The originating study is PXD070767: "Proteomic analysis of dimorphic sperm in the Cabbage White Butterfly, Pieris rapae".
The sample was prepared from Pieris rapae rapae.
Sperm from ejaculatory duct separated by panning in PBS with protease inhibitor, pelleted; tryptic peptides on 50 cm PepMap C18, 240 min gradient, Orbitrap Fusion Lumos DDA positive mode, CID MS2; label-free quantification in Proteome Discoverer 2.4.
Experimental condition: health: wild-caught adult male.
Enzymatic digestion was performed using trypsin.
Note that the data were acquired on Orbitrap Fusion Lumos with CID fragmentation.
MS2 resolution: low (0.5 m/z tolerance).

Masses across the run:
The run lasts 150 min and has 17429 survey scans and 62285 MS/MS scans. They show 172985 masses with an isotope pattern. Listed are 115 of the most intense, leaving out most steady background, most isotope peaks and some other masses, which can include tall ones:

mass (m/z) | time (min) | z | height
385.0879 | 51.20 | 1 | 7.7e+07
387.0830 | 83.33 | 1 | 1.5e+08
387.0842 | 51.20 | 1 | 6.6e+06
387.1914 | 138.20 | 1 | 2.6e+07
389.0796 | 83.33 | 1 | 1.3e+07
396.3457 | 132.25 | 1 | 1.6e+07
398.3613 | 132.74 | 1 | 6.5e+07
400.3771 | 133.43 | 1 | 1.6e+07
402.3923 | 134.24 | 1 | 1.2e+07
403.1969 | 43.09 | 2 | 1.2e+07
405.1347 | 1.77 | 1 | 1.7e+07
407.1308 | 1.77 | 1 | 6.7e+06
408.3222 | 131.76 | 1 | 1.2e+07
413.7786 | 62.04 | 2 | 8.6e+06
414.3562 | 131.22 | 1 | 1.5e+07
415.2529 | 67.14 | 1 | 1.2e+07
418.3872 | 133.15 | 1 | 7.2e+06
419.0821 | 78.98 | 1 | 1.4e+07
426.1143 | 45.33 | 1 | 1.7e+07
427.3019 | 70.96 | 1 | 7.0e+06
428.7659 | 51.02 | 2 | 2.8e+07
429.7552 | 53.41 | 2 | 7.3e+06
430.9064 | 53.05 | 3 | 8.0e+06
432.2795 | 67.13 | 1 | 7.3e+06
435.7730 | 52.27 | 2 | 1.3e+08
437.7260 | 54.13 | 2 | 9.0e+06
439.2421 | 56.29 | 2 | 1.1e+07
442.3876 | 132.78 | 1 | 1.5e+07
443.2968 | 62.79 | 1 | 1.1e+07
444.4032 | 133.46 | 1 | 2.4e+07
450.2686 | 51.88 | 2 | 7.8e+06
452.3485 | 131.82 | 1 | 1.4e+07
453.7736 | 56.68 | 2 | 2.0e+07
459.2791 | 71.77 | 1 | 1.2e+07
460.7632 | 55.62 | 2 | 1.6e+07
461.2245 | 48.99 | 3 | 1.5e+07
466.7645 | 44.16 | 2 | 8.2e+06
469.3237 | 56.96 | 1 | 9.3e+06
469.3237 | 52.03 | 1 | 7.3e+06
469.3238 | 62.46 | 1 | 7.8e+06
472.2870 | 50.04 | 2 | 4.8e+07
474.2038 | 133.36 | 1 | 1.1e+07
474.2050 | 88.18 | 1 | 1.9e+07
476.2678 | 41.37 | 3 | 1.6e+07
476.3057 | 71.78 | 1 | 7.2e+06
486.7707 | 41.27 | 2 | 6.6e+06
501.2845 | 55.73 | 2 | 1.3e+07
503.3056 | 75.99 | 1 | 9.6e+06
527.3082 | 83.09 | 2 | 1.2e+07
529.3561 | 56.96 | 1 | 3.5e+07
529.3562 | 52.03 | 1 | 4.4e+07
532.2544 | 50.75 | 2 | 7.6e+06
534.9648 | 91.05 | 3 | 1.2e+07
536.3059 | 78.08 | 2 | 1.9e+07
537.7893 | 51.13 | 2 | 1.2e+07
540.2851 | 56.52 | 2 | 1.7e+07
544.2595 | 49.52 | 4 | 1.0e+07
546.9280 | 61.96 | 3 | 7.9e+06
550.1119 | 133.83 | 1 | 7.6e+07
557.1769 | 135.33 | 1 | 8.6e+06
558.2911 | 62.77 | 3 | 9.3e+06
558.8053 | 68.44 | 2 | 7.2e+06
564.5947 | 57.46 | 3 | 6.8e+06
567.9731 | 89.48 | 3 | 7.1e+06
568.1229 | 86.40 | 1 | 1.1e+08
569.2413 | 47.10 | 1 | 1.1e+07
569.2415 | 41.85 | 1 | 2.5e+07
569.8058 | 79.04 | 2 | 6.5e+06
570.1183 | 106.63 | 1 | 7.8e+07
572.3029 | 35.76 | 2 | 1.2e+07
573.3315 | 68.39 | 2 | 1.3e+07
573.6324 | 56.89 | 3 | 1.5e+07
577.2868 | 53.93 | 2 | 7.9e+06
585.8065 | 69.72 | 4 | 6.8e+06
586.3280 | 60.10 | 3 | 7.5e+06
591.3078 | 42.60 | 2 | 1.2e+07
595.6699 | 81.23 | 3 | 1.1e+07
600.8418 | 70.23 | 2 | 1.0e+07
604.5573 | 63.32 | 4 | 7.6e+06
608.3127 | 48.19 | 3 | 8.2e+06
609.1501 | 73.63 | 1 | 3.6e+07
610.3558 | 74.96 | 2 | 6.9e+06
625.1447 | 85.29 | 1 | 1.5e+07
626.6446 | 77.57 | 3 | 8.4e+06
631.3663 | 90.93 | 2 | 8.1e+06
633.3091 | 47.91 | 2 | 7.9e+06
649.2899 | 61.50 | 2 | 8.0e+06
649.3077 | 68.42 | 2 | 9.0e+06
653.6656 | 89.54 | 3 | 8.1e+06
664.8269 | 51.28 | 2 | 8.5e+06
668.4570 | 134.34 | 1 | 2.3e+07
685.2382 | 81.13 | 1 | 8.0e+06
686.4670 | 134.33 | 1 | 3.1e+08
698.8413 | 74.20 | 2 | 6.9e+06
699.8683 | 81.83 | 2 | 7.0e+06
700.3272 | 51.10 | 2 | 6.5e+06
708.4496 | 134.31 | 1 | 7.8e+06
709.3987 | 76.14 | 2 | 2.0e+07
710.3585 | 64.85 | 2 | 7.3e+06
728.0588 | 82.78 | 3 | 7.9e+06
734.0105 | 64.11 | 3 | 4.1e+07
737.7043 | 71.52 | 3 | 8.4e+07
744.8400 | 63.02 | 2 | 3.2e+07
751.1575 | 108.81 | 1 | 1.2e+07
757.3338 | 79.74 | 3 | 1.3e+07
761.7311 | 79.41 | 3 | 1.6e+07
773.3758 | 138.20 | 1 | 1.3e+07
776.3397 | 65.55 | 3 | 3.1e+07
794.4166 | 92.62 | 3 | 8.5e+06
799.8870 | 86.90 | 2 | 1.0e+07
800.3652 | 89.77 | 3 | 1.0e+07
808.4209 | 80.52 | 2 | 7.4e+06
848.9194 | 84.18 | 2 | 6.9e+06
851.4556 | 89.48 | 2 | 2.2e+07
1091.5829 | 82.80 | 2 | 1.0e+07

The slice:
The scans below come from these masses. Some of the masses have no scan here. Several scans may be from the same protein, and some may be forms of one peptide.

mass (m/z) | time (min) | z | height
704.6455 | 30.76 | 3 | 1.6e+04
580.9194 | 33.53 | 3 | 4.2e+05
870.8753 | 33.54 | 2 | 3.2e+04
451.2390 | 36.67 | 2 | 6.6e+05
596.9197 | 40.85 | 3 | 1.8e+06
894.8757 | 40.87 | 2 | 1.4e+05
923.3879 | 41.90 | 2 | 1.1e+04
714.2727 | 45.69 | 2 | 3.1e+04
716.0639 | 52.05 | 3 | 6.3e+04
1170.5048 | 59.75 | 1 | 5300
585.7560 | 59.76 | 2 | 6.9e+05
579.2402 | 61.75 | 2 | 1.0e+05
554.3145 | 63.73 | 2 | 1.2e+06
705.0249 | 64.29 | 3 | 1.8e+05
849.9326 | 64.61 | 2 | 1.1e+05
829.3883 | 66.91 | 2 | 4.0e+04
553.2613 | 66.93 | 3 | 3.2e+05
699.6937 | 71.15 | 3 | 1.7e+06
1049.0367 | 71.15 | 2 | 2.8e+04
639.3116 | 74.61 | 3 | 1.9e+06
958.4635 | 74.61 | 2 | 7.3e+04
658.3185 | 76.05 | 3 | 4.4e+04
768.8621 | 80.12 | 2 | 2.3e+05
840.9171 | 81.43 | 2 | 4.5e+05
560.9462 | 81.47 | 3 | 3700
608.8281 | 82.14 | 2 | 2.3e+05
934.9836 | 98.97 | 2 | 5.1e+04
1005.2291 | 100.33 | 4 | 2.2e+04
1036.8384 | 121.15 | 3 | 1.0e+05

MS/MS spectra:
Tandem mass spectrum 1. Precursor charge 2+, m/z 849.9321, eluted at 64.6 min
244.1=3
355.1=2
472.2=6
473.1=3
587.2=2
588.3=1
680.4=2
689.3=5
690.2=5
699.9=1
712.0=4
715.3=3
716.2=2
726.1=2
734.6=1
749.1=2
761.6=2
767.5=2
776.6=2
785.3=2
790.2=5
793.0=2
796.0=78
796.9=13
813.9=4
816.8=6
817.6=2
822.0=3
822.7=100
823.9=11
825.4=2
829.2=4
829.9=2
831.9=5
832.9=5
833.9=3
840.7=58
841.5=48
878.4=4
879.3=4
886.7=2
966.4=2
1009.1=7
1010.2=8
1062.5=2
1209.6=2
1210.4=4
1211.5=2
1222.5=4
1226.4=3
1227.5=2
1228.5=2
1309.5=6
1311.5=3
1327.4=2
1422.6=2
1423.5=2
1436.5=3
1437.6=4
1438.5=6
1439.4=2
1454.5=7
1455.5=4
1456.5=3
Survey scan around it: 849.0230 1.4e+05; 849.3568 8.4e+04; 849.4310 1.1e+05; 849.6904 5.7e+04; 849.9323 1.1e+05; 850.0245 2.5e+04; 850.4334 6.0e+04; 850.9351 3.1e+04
Marked peaks:
- 244.1: y2
- 472.2: y4
- 587.2: y5
- 715.3: y6
- 878.4: y7
- 1062.5: y9
- 1222.5: y10
- 1309.5: y11
- 1422.6: y12
- 712.0: y12^2+
- 1226.4: b10
- 689.3: b6-H2O
- 966.4: b8-NH3
- 1209.6: b10-NH3
- 1437.6: b12-NH3
- 840.7: precursor-H2O^2+
- 1227.5: b10 13C
- 1423.5: y12 13C
Hits:
  QFISC(+57.02)AIYKDVEPK with an M+1 precursor	0.99

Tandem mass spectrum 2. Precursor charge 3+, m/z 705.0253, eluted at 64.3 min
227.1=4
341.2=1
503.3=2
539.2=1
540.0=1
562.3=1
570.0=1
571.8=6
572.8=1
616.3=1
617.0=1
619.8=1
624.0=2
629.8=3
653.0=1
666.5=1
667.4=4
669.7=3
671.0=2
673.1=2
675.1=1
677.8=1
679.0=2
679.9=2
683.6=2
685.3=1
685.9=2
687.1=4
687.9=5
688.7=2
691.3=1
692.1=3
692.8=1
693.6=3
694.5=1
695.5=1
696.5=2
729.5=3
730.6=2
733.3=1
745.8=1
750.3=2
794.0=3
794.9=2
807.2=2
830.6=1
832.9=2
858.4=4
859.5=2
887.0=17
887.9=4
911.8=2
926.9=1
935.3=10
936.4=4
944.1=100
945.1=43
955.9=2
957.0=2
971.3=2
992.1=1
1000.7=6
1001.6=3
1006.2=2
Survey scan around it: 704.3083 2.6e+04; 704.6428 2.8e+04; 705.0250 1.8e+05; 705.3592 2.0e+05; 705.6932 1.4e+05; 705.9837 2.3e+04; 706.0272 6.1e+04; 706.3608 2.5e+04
Marked peaks:
- 571.8: y9^2+
- 679.9: y11^2+
- 729.5: y12^2+
- 794.0: y13^2+
- 858.4: y14^2+
- 887.0: y15^2+
- 944.1: y16^2+
- 1000.7: y17^2+
- 227.1: b2
- 935.3: y16-H2O^2+ or y16-NH3^2+
Hits:
  IINGEEVTDGRPYM(+15.99)VYLK	0.99

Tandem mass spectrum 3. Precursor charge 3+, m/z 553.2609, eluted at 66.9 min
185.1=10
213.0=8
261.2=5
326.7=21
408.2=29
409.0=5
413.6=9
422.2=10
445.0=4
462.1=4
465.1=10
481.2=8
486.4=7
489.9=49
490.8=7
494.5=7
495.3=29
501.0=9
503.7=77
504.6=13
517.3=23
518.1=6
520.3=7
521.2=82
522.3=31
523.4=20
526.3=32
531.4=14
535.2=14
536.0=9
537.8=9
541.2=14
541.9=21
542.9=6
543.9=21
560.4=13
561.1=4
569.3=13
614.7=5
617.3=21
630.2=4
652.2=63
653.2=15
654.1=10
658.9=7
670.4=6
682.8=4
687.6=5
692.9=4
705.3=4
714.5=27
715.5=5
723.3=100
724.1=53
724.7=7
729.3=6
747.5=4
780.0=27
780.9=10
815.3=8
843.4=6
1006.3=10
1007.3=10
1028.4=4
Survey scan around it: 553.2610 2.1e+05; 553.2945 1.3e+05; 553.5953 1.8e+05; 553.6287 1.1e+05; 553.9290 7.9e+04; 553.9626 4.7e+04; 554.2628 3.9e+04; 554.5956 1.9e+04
Marked peaks:
- 521.2: y4
- 261.2: y4^2+
- 652.2: y5
- 326.7: y5^2+
- 815.3: y6
- 465.1: y7^2+
- 501.0: b4
- 729.3: b6
- 843.4: b7
- 422.2: b7^2+
- 1006.3: b8
- 503.7: b8^2+
- 569.3: b9^2+
- 670.4: y11-H2O^2+
- 560.4: b9-H2O^2+
- 408.2: y3 or y6^2+
- 522.3: y4 13C
- 653.2: y5 13C
Hits:
  YHSIIDNYMIC(+57.02)TK	0.99

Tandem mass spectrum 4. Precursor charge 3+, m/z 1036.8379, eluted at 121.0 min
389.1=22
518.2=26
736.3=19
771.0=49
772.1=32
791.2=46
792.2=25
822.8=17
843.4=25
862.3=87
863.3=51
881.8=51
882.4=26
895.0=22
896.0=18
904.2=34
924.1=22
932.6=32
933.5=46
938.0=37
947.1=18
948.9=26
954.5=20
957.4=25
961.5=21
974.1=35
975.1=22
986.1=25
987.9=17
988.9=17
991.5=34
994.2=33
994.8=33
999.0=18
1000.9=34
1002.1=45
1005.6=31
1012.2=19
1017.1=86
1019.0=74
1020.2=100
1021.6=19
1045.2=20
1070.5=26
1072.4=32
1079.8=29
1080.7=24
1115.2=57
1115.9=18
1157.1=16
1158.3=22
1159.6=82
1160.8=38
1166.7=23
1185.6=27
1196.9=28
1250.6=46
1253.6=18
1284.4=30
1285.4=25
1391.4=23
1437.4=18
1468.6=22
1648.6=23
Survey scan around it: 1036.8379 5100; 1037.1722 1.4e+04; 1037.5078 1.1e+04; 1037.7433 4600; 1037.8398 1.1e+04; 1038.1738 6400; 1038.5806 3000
Marked peaks:
- 389.1: y3
- 518.2: y4
- 791.2: y6
- 862.3: y7
- 933.5: y8
- 1020.2: y9
- 1019.0: y18^2+
- 1072.4: b10
- 1185.6: b11
- 1284.4: b12
- 736.3: b14^2+
- 881.8: b16^2+
- 938.0: b17^2+
- 994.8: b18^2+
- 1045.2: b19^2+
- 1159.6: b22^2+
- 1115.2: b21-H2O^2+
- 792.2: y6 13C
- 863.3: y7 13C
- 1285.4: b12 13C
Hits:
  VDANWLC(+57.02)GGVIVDAQYIITSAAC(+57.02)IEDVR	0.90

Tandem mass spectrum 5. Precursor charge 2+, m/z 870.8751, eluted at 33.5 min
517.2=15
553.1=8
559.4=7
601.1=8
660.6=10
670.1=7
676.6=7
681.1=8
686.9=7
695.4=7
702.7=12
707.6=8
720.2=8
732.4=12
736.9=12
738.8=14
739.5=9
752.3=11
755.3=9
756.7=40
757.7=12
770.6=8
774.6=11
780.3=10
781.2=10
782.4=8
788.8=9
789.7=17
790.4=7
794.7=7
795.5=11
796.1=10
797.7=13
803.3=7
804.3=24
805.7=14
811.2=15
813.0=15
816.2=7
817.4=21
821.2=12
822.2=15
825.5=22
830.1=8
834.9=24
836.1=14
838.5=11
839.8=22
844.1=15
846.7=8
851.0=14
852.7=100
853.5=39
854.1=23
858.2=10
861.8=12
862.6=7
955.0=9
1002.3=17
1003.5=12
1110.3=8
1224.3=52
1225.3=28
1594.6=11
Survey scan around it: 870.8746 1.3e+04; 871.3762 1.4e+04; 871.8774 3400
Marked peaks:
- 517.2: y4
- 1002.3: y8
- 559.4: y9^2+
- 681.1: y11^2+
- 738.8: b6
- 1110.3: b9
- 1224.3: b10
- 1594.6: b13
- 861.8: precursor-H2O^2+
- 1225.3: b10 13C
Hits:
  YSEEDDRQSNPC(+57.02)IK	0.99

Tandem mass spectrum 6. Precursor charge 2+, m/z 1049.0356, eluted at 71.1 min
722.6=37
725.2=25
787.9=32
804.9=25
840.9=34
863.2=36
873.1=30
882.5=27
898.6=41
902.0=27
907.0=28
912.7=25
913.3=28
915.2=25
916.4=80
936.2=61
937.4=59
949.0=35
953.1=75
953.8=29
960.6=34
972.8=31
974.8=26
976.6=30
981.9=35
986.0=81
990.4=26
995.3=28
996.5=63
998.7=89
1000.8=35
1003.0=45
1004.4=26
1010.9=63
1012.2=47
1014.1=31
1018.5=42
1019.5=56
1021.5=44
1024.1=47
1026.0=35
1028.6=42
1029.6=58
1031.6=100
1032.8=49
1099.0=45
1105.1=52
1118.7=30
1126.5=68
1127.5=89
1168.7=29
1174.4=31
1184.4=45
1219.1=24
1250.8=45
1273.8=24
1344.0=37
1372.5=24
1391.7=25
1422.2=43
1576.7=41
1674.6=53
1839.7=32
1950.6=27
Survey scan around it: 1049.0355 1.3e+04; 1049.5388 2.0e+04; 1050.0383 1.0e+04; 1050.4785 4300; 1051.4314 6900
Marked peaks:
- 913.3: y7
- 1126.5: y9
- 1184.4: b11
- 1674.6: b15
- 1950.6: b17
Hits:
  IINGEEVTDGRPYMVYLK	0.90

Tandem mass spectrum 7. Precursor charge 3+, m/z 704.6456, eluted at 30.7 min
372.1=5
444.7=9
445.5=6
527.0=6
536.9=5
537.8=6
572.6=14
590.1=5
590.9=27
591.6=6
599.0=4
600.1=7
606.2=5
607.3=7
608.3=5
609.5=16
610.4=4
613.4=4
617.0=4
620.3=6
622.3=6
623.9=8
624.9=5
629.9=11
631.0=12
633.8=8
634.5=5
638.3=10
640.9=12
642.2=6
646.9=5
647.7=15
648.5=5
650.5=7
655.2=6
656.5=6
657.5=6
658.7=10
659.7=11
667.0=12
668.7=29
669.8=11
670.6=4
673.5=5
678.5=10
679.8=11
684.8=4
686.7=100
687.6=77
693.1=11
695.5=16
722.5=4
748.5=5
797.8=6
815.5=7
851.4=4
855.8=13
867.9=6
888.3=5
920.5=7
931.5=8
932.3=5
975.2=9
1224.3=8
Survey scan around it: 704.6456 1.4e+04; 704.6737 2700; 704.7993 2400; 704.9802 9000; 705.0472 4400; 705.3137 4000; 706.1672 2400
Marked peaks:
- 631.0: y6
- 888.3: y8
- 444.7: y8^2+
- 609.5: y11^2+
- 623.9: b5
- 1224.3: b10
- 797.8: b13^2+
Hits:
  YSEEDDRQSNPC(+57.02)IKN(+0.98)GAK	0.40

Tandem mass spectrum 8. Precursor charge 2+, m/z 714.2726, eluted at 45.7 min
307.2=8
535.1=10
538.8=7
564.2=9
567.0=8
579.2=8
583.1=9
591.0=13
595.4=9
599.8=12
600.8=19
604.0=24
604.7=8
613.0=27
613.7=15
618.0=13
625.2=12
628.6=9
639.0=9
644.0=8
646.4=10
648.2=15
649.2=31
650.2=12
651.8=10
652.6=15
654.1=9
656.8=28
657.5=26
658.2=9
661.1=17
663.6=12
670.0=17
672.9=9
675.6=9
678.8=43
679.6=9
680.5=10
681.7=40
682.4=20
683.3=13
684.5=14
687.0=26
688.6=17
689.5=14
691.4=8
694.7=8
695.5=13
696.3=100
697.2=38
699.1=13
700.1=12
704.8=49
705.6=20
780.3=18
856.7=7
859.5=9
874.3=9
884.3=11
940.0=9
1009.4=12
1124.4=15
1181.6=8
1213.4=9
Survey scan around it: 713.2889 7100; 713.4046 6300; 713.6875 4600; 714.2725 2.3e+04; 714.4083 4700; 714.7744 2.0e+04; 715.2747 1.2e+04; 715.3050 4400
Marked peaks:
- 307.2: y2
- 535.1: y4
- 649.2: y5
- 780.3: y6
- 1009.4: y8
- 1124.4: y9
- 656.8: y11^2+
- 648.2: b6
- 704.8: precursor-H2O^2+
- 650.2: y5 13C
Hits:
  DSTDDNMNDLC(+57.02)K	0.99

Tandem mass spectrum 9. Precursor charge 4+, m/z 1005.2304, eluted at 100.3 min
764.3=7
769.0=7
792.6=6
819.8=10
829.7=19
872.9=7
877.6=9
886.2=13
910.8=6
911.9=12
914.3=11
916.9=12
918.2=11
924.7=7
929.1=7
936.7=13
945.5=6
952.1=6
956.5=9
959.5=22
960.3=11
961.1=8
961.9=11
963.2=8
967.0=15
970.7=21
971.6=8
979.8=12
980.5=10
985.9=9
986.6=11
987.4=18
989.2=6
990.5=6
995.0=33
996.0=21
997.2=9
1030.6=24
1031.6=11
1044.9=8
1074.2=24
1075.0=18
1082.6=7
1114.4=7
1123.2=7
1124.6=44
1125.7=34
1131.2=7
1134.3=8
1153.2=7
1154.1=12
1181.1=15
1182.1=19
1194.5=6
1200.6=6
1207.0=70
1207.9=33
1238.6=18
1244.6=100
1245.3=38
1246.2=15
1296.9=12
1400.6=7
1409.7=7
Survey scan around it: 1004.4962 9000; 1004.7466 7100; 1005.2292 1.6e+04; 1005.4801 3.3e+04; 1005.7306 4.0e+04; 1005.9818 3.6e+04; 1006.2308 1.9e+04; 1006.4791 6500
Marked peaks:
- 1200.6: y10
- 1400.6: y12
- 959.5: y16^2+
- 995.0: y17^2+
- 1030.6: y18^2+
- 1074.2: y19^2+
- 1124.6: y20^2+
- 1181.1: y21^2+
- 1207.0: y32^3+
- 1244.6: y33^3+
- 986.6: b9
- 829.7: b14^2+
- 886.2: b15^2+
- 936.7: b16^2+
- 1131.2: b20^2+
- 1409.7: b25^2+
Hits:
  TWLC(+57.02)GGVIVHEEYIITSAAC(+57.02)IEDAEHFYVVSGTYK	0.99

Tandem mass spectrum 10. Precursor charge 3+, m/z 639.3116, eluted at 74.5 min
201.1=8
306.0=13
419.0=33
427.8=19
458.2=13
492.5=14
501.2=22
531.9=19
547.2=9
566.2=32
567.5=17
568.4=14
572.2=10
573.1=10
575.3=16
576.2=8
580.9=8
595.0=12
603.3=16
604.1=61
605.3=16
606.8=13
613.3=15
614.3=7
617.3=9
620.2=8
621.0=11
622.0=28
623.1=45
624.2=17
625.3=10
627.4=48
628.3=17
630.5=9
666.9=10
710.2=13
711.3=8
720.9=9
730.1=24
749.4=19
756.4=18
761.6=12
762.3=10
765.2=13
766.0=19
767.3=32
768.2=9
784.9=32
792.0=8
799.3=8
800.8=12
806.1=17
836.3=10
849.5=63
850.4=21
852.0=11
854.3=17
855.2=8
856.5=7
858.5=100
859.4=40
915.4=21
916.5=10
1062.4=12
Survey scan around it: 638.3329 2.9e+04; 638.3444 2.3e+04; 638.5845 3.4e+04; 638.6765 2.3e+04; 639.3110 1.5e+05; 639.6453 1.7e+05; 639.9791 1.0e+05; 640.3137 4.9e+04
Marked peaks:
- 854.3: y8
- 427.8: y8^2+
- 501.2: y9^2+
- 730.1: y13^2+
- 800.8: y15^2+
- 858.5: y16^2+
- 201.1: b2
- 1062.4: b10
- 531.9: b10^2+
- 567.5: b11^2+
- 792.0: y15-H2O^2+
- 799.3: b8-NH3
- 630.5: b13-H2O^2+
- 458.2: b5 or b9^2+
- 573.1: b6 or y16^3+
- 915.4: b9 or y17^2+
- 855.2: y8 13C
Hits:
  SLDAADDKVFAGSGFIM(+15.99)R	0.90

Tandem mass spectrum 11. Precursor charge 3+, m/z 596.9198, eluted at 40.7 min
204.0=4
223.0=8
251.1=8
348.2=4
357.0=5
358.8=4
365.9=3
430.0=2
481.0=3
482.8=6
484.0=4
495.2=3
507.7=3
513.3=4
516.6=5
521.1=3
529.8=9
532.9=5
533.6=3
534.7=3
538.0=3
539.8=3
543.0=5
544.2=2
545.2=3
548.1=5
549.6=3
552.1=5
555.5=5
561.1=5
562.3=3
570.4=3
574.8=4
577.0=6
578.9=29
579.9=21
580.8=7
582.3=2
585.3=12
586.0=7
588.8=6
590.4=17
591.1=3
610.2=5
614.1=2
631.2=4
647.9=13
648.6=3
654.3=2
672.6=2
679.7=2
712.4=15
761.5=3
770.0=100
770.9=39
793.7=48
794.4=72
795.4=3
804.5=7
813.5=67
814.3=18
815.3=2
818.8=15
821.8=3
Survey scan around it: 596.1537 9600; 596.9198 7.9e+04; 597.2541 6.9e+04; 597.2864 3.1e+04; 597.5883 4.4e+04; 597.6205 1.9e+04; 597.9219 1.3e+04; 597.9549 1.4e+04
Marked peaks:
- 590.4: y9^2+
- 647.9: y10^2+
- 712.4: y11^2+
- 770.0: y12^2+
- 813.5: y13^2+
- 251.1: b2
- 495.2: b4
- 610.2: b5
- 223.0: a2
Hits:
  YSDEDDRYNNPC(+57.02)IK	0.99

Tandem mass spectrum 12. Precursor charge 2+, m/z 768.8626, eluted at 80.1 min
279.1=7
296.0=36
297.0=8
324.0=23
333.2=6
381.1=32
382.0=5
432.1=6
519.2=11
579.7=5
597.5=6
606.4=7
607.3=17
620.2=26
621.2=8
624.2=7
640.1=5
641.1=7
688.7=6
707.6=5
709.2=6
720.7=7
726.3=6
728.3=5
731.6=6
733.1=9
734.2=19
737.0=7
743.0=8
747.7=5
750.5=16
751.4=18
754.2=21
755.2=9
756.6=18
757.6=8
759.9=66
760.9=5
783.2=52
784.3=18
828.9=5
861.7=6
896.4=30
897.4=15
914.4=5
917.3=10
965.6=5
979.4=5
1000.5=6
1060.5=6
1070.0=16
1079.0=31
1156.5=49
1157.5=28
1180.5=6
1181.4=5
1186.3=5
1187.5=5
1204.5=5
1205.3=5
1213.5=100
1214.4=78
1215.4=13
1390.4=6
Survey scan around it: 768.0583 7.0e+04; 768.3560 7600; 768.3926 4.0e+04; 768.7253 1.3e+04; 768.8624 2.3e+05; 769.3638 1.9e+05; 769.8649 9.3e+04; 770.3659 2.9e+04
Marked peaks:
- 333.2: y2
- 432.1: y3
- 519.2: y4
- 620.2: y5
- 783.2: y6
- 896.4: y7
- 1156.5: y9
- 1213.5: y10
- 607.3: y10^2+
- 688.7: y11^2+
- 324.0: b2
- 381.1: b3
- 641.1: b5
- 754.2: b6
- 917.3: b7
- 1204.5: b10
- 1000.5: b8-H2O
- 296.0: a2
- 726.3: a6
- 759.9: precursor-H2O^2+
- 382.0: b3 13C
- 621.2: y5 13C
- 755.2: b6 13C
- 784.3: y6 13C
- 897.4: y7 13C
- 1157.5: y9 13C
- 1205.3: b10 13C
- 1214.4: y10 13C
Hits:
  C(+57.02)YGPYLYTSVWK	0.99

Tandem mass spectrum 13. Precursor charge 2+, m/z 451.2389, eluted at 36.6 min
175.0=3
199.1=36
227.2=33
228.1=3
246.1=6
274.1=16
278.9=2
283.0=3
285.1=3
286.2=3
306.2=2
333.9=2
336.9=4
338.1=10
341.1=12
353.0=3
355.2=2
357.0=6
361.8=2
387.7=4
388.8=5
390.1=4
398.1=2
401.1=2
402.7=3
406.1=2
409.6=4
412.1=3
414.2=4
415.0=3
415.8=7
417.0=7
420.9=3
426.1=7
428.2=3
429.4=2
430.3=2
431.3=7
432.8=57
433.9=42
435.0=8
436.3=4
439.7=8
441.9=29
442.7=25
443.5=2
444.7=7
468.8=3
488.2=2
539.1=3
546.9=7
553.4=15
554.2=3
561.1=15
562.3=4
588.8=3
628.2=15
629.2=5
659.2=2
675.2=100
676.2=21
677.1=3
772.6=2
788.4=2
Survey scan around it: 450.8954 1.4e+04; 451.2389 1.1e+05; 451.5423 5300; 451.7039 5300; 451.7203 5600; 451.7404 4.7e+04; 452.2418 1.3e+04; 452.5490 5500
Marked peaks:
- 175.0: y1
- 274.1: y2
- 561.1: y5
- 675.2: y6
- 338.1: y6^2+
- 227.2: b2
- 341.1: b3
- 398.1: b4
- 628.2: b6
- 199.1: a2
- 562.3: y5 13C
- 629.2: b6 13C
- 676.2: y6 13C
Hits:
  IINGDDVR	0.99

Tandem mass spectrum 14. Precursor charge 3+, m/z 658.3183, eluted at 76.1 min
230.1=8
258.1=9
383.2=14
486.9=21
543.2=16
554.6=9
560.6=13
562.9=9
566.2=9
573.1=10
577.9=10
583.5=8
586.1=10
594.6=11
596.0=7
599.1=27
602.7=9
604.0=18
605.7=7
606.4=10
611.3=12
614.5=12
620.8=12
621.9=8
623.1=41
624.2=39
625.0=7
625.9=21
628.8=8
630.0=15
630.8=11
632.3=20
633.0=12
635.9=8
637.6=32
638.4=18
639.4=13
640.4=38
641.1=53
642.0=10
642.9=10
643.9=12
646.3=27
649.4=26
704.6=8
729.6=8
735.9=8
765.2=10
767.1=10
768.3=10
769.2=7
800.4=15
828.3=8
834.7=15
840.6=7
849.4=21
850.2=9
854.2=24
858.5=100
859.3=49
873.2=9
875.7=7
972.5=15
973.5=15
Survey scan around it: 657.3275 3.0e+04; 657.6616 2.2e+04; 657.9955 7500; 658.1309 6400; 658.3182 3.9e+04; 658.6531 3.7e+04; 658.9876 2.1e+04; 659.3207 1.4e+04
Compared with scan 10, the neutral mass is about 57.02 Da heavier. The peaks in common include that scan's y8 and y16^2+. Moved by the same mass, divided by the ion's charge: that scan's b2 to 258.1, b10^2+ to 560.6, b11^2+ to 596.0.
Marked peaks:
- 854.2: y8
- 858.5: y16^2+
- 258.1: b2
- 630.0: b6
- 873.2: b8
- 972.5: b9
- 560.6: b10^2+
- 596.0: b11^2+
- 605.7: y11-H2O^2+
- 230.1: a2
- 765.2: y14^2+ or y7-H2O
Hits:
  (+57.02)-SLDAADDKVFAGSGFIM(+15.99)R	0.60

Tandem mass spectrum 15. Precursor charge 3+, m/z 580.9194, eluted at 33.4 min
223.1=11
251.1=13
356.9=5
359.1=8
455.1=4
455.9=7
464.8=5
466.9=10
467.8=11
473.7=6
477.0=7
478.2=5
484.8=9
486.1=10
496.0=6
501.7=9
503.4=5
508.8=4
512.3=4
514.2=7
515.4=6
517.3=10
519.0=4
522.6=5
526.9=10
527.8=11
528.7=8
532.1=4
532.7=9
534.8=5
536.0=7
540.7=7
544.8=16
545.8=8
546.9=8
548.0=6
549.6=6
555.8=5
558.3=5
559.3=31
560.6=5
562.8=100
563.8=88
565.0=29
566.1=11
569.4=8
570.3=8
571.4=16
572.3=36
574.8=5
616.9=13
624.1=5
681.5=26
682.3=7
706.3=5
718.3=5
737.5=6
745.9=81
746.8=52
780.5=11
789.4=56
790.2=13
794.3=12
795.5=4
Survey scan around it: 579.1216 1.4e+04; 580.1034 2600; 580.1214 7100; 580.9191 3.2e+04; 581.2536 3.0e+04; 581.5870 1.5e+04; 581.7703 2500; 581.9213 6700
Same neutral mass as scan 5, at another charge and at about the same time. The peaks in common include scan 5's y4, y9^2+ and y11^2+.
Marked peaks:
- 517.3: y4
- 718.3: y6
- 501.7: y8^2+
- 559.3: y9^2+
- 616.9: y10^2+
- 681.5: y11^2+
- 745.9: y12^2+
- 789.4: y13^2+
- 526.9: y13^3+
- 251.1: b2
- 624.1: b5
- 512.3: b8^2+
- 555.8: b9^2+
- 780.5: y13-H2O^2+
- 223.1: a2
Hits:
  YSEEDDRQSNPC(+57.02)IK	0.99

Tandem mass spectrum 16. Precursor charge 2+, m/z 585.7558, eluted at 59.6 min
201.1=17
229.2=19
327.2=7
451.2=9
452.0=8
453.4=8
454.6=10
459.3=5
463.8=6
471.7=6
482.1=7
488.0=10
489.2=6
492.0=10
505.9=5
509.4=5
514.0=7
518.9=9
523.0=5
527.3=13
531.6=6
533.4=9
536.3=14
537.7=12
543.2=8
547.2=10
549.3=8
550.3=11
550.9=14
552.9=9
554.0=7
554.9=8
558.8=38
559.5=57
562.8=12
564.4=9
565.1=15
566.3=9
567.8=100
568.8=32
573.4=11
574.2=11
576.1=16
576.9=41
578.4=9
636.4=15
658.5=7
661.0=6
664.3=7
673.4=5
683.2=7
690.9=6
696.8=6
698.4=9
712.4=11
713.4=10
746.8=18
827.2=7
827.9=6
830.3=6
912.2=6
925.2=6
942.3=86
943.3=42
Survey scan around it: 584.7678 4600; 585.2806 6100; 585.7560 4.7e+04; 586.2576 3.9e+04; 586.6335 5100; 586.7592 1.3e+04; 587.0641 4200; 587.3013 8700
Marked peaks:
- 451.2: y3
- 565.1: y4
- 712.4: y5
- 827.2: y6
- 942.3: y7
- 471.7: y7^2+
- 536.3: y8^2+
- 229.2: b2
- 459.3: b4
- 547.2: y4-H2O
- 201.1: a2
- 576.9: precursor-H2O^2+
- 943.3: y7 13C
Hits:
  VEDDFNFER	0.99

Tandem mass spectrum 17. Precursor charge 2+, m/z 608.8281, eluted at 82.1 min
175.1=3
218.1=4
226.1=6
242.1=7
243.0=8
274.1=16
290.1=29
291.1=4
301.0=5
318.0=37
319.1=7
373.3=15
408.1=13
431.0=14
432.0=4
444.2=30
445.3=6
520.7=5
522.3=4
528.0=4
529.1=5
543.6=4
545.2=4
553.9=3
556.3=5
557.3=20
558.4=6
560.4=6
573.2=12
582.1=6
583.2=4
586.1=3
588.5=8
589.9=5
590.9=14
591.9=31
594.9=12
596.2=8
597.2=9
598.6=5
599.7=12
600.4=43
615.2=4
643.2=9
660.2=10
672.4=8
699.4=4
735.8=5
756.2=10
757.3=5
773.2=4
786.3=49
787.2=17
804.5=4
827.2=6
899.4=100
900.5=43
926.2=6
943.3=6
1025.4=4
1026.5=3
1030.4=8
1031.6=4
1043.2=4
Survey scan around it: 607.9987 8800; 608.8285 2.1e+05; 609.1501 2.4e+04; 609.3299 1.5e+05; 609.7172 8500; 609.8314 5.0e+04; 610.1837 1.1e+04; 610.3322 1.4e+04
Marked peaks:
- 175.1: y1
- 274.1: y2
- 373.3: y3
- 444.2: y4
- 557.3: y5
- 672.4: y6
- 786.3: y7
- 899.4: y8
- 1030.4: y9
- 318.0: b2
- 431.0: b3
- 545.2: b4
- 660.2: b5
- 773.2: b6
- 943.3: b8
- 643.2: b5-NH3
- 756.2: b6-NH3
- 1025.4: b9-NH3
- 290.1: a2
- 599.7: precursor-H2O^2+
- 432.0: b3 13C
- 445.3: y4 13C
- 558.4: y5 13C
- 757.3: b6-NH3 13C
- 787.2: y7 13C
- 900.5: y8 13C
- 1026.5: b9-NH3 13C
- 1031.6: y9 13C
Hits:
  WMINDIAVVR	0.99

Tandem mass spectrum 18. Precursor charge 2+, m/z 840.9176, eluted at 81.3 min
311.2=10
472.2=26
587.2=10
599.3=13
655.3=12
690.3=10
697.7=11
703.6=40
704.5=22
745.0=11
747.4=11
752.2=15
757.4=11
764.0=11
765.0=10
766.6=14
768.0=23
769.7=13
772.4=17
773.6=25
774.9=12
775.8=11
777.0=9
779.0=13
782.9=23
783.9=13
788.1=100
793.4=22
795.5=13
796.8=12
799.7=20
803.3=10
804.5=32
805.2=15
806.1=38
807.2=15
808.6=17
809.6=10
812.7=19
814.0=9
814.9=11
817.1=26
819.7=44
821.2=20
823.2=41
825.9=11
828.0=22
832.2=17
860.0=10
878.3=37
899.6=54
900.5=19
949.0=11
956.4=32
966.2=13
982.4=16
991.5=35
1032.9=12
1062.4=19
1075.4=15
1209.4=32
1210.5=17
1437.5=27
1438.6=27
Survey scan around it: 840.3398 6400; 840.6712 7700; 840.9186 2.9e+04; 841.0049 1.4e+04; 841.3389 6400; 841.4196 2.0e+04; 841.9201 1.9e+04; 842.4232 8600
Marked peaks:
- 472.2: y4
- 587.2: y5
- 878.3: y7
- 991.5: y8
- 1062.4: y9
- 690.3: b6
- 803.3: b7
- 966.2: b8
- 1209.4: b10
- 1437.5: b12
- 1210.5: b10 13C
- 1438.6: b12 13C
Hits:
  (-17.03)-QFISC(+57.02)AIYKDVEPK	0.99

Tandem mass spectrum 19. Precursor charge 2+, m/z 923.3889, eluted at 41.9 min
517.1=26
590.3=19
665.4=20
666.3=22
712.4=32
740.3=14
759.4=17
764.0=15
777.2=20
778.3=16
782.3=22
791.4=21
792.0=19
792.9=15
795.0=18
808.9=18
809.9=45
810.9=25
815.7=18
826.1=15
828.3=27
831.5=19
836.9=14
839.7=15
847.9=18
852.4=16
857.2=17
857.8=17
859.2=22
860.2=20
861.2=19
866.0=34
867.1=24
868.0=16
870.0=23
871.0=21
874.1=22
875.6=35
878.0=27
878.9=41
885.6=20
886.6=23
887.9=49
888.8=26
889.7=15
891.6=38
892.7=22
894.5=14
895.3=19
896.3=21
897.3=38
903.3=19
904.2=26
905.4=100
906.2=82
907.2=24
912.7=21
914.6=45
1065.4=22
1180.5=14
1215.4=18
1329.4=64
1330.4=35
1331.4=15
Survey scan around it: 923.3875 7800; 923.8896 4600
Marked peaks: no assignments
Hits: no peptide assigned

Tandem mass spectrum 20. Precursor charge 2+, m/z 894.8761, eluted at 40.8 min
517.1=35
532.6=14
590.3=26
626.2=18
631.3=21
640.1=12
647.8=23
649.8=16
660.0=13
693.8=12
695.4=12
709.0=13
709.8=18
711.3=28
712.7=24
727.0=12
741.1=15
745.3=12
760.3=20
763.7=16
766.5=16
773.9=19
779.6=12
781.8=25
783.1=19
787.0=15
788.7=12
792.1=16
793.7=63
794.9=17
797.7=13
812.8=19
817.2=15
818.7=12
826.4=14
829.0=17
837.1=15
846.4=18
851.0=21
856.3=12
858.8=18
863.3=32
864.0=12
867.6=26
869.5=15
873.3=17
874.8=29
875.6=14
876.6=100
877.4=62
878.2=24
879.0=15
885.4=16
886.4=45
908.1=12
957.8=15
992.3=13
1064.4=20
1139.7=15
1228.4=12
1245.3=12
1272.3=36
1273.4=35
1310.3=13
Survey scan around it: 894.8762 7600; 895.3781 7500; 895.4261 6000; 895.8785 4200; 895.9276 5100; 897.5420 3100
Marked peaks:
- 517.1: y4
- 631.3: y5
- 745.3: y6
- 1064.4: y8
- 590.3: y9^2+
- 647.8: y10^2+
- 1272.3: b10
- 863.3: b7-H2O
- 1273.4: b10 13C
Hits:
  YSDEDDRYNNPC(+57.02)IK	0.99

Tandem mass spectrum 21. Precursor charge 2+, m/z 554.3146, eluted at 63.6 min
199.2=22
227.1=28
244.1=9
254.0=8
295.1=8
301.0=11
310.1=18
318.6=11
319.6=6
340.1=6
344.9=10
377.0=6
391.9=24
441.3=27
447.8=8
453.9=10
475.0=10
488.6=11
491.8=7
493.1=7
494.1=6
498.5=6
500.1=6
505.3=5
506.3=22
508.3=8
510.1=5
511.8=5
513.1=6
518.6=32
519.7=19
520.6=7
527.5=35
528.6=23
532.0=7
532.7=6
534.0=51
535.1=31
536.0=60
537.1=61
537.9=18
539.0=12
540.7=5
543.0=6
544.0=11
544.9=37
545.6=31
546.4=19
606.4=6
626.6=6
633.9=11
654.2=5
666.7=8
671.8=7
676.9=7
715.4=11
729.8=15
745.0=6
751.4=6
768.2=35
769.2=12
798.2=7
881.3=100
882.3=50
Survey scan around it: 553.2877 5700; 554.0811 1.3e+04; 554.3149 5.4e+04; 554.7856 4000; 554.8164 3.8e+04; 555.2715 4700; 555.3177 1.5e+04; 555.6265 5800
Marked peaks:
- 310.1: y2
- 654.2: y5
- 768.2: y6
- 881.3: y7
- 441.3: y7^2+
- 227.1: b2
- 340.1: b3
- 798.2: b7
- 199.2: a2
- 544.9: precursor-H2O^2+
- 769.2: y6 13C
- 882.3: y7 13C
Hits:
  ILINC(+57.02)AIYK	0.98

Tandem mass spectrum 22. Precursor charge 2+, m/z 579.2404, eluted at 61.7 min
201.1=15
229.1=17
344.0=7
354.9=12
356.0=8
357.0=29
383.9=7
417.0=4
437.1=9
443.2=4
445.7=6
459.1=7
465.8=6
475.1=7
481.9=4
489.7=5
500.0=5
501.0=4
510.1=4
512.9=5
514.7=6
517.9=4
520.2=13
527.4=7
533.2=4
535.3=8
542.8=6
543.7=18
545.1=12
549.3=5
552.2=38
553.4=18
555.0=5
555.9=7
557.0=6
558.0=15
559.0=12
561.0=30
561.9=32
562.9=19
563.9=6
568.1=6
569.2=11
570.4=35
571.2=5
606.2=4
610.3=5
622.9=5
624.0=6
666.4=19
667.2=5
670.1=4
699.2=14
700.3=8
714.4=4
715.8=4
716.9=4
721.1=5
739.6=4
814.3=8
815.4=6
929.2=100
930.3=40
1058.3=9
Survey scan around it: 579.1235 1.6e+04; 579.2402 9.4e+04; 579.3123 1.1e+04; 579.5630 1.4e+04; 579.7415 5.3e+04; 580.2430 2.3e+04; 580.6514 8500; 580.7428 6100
Marked peaks:
- 437.1: y3
- 552.2: y4
- 699.2: y5
- 814.3: y6
- 929.2: y7
- 1058.3: y8
- 229.1: b2
- 344.0: b3
- 459.1: b4
- 606.2: b5
- 721.1: b6
- 201.1: a2
- 570.4: precursor-H2O^2+
- 553.4: y4 13C
- 700.3: y5 13C
- 930.3: y7 13C
Hits:
  VEDDFDFDR	0.99

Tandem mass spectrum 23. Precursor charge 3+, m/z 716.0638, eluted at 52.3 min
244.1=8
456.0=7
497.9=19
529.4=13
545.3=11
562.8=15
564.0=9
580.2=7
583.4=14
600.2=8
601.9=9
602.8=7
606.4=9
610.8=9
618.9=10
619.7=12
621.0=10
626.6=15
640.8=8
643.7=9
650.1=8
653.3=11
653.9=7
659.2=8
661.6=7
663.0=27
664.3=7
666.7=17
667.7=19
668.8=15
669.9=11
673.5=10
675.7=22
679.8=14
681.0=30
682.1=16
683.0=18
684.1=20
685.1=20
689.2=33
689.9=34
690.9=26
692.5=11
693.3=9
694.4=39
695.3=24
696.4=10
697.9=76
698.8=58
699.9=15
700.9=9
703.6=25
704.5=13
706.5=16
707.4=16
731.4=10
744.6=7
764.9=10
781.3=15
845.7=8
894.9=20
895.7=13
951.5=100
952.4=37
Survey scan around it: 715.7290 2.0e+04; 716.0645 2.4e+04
Marked peaks: no assignments
Hits: unknown

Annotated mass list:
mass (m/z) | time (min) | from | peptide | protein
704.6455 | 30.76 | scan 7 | YSEEDDRQSNPC(+57.02)IKN(+0.98)GAK (only a guess) | a variant or close relative of Peptidase S1 domain-containing protein (A0A9P0TY50), if the peptide is right
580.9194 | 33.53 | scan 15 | YSEEDDRQSNPC(+57.02)IK | a variant or close relative of Peptidase S1 domain-containing protein (A0A9P0TY50)
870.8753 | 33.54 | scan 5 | YSEEDDRQSNPC(+57.02)IK | a variant or close relative of Peptidase S1 domain-containing protein (A0A9P0TY50)
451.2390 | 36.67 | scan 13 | IINGDDVR | a variant or close relative of Peptidase S1 domain-containing protein (A0A9P0TY50)
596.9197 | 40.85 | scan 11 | YSDEDDRYNNPC(+57.02)IK | Peptidase S1 domain-containing protein (A0A9P0TY50)
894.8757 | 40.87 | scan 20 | YSDEDDRYNNPC(+57.02)IK | Peptidase S1 domain-containing protein (A0A9P0TY50)
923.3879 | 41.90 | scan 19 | no label | -
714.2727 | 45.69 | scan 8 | DSTDDNMNDLC(+57.02)K | Peptidase S1 domain-containing protein (A0A9P0TY50)
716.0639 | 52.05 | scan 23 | no label | -
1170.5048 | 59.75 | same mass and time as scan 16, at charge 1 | VEDDFNFER | Peptidase S1 domain-containing protein (A0A9P0TY50)
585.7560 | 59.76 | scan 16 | VEDDFNFER | Peptidase S1 domain-containing protein (A0A9P0TY50)
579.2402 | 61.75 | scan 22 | VEDDFDFDR | Peptidase S1 domain-containing protein (A0A9P0TY50)
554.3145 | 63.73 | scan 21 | ILINC(+57.02)AIYK | Peptidase S1 domain-containing protein (A0A9P0TY50)
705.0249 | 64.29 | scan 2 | IINGEEVTDGRPYM(+15.99)VYLK | Peptidase S1 domain-containing protein (A0A9P0TY50)
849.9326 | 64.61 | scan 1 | QFISC(+57.02)AIYKDVEPK with an M+1 precursor | a variant or close relative of Peptidase S1 domain-containing protein (A0A9P0TY50)
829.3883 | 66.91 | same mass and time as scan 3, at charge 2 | YHSIIDNYMIC(+57.02)TK | Peptidase S1 domain-containing protein (A0A9P0TY50)
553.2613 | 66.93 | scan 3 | YHSIIDNYMIC(+57.02)TK | Peptidase S1 domain-containing protein (A0A9P0TY50)
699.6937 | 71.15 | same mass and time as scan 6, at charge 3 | IINGEEVTDGRPYMVYLK | Peptidase S1 domain-containing protein (A0A9P0TY50)
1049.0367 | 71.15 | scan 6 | IINGEEVTDGRPYMVYLK | Peptidase S1 domain-containing protein (A0A9P0TY50)
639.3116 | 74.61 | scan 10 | SLDAADDKVFAGSGFIM(+15.99)R | a variant or close relative of Peptidase S1 domain-containing protein (A0A9P0TY50)
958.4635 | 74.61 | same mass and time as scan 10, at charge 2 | SLDAADDKVFAGSGFIM(+15.99)R | a variant or close relative of Peptidase S1 domain-containing protein (A0A9P0TY50)
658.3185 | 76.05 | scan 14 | (+57.02)-SLDAADDKVFAGSGFIM(+15.99)R (uncertain) | a variant or close relative of Peptidase S1 domain-containing protein (A0A9P0TY50), if the peptide is right
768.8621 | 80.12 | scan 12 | C(+57.02)YGPYLYTSVWK | Peptidase S1 domain-containing protein (A0A9P0TY50)
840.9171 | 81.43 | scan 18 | (-17.03)-QFISC(+57.02)AIYKDVEPK | a variant or close relative of Peptidase S1 domain-containing protein (A0A9P0TY50)
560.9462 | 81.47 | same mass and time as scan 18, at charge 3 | (-17.03)-QFISC(+57.02)AIYKDVEPK | a variant or close relative of Peptidase S1 domain-containing protein (A0A9P0TY50)
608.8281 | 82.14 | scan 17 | WMINDIAVVR | Peptidase S1 domain-containing protein (A0A9P0TY50)
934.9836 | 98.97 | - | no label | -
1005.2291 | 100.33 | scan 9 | TWLC(+57.02)GGVIVHEEYIITSAAC(+57.02)IEDAEHFYVVSGTYK | a variant or close relative of Peptidase S1 domain-containing protein (A0A9P0TY50)
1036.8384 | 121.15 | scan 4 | VDANWLC(+57.02)GGVIVDAQYIITSAAC(+57.02)IEDVR | a variant or close relative of Peptidase S1 domain-containing protein (A0A9P0TY50)

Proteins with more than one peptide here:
- Scans 1, 2, 3, 4, 5, 6, 8, 9, 10, 11, 12, 13, 15, 16, 17, 18, 20, 21 and 22: 15 peptides of Peptidase S1 domain-containing protein (PIBRA_LOCUS12788, A0A9P0TY50, Pieris brassicae) or of its close relatives. Scans 7 and 14 may belong here too.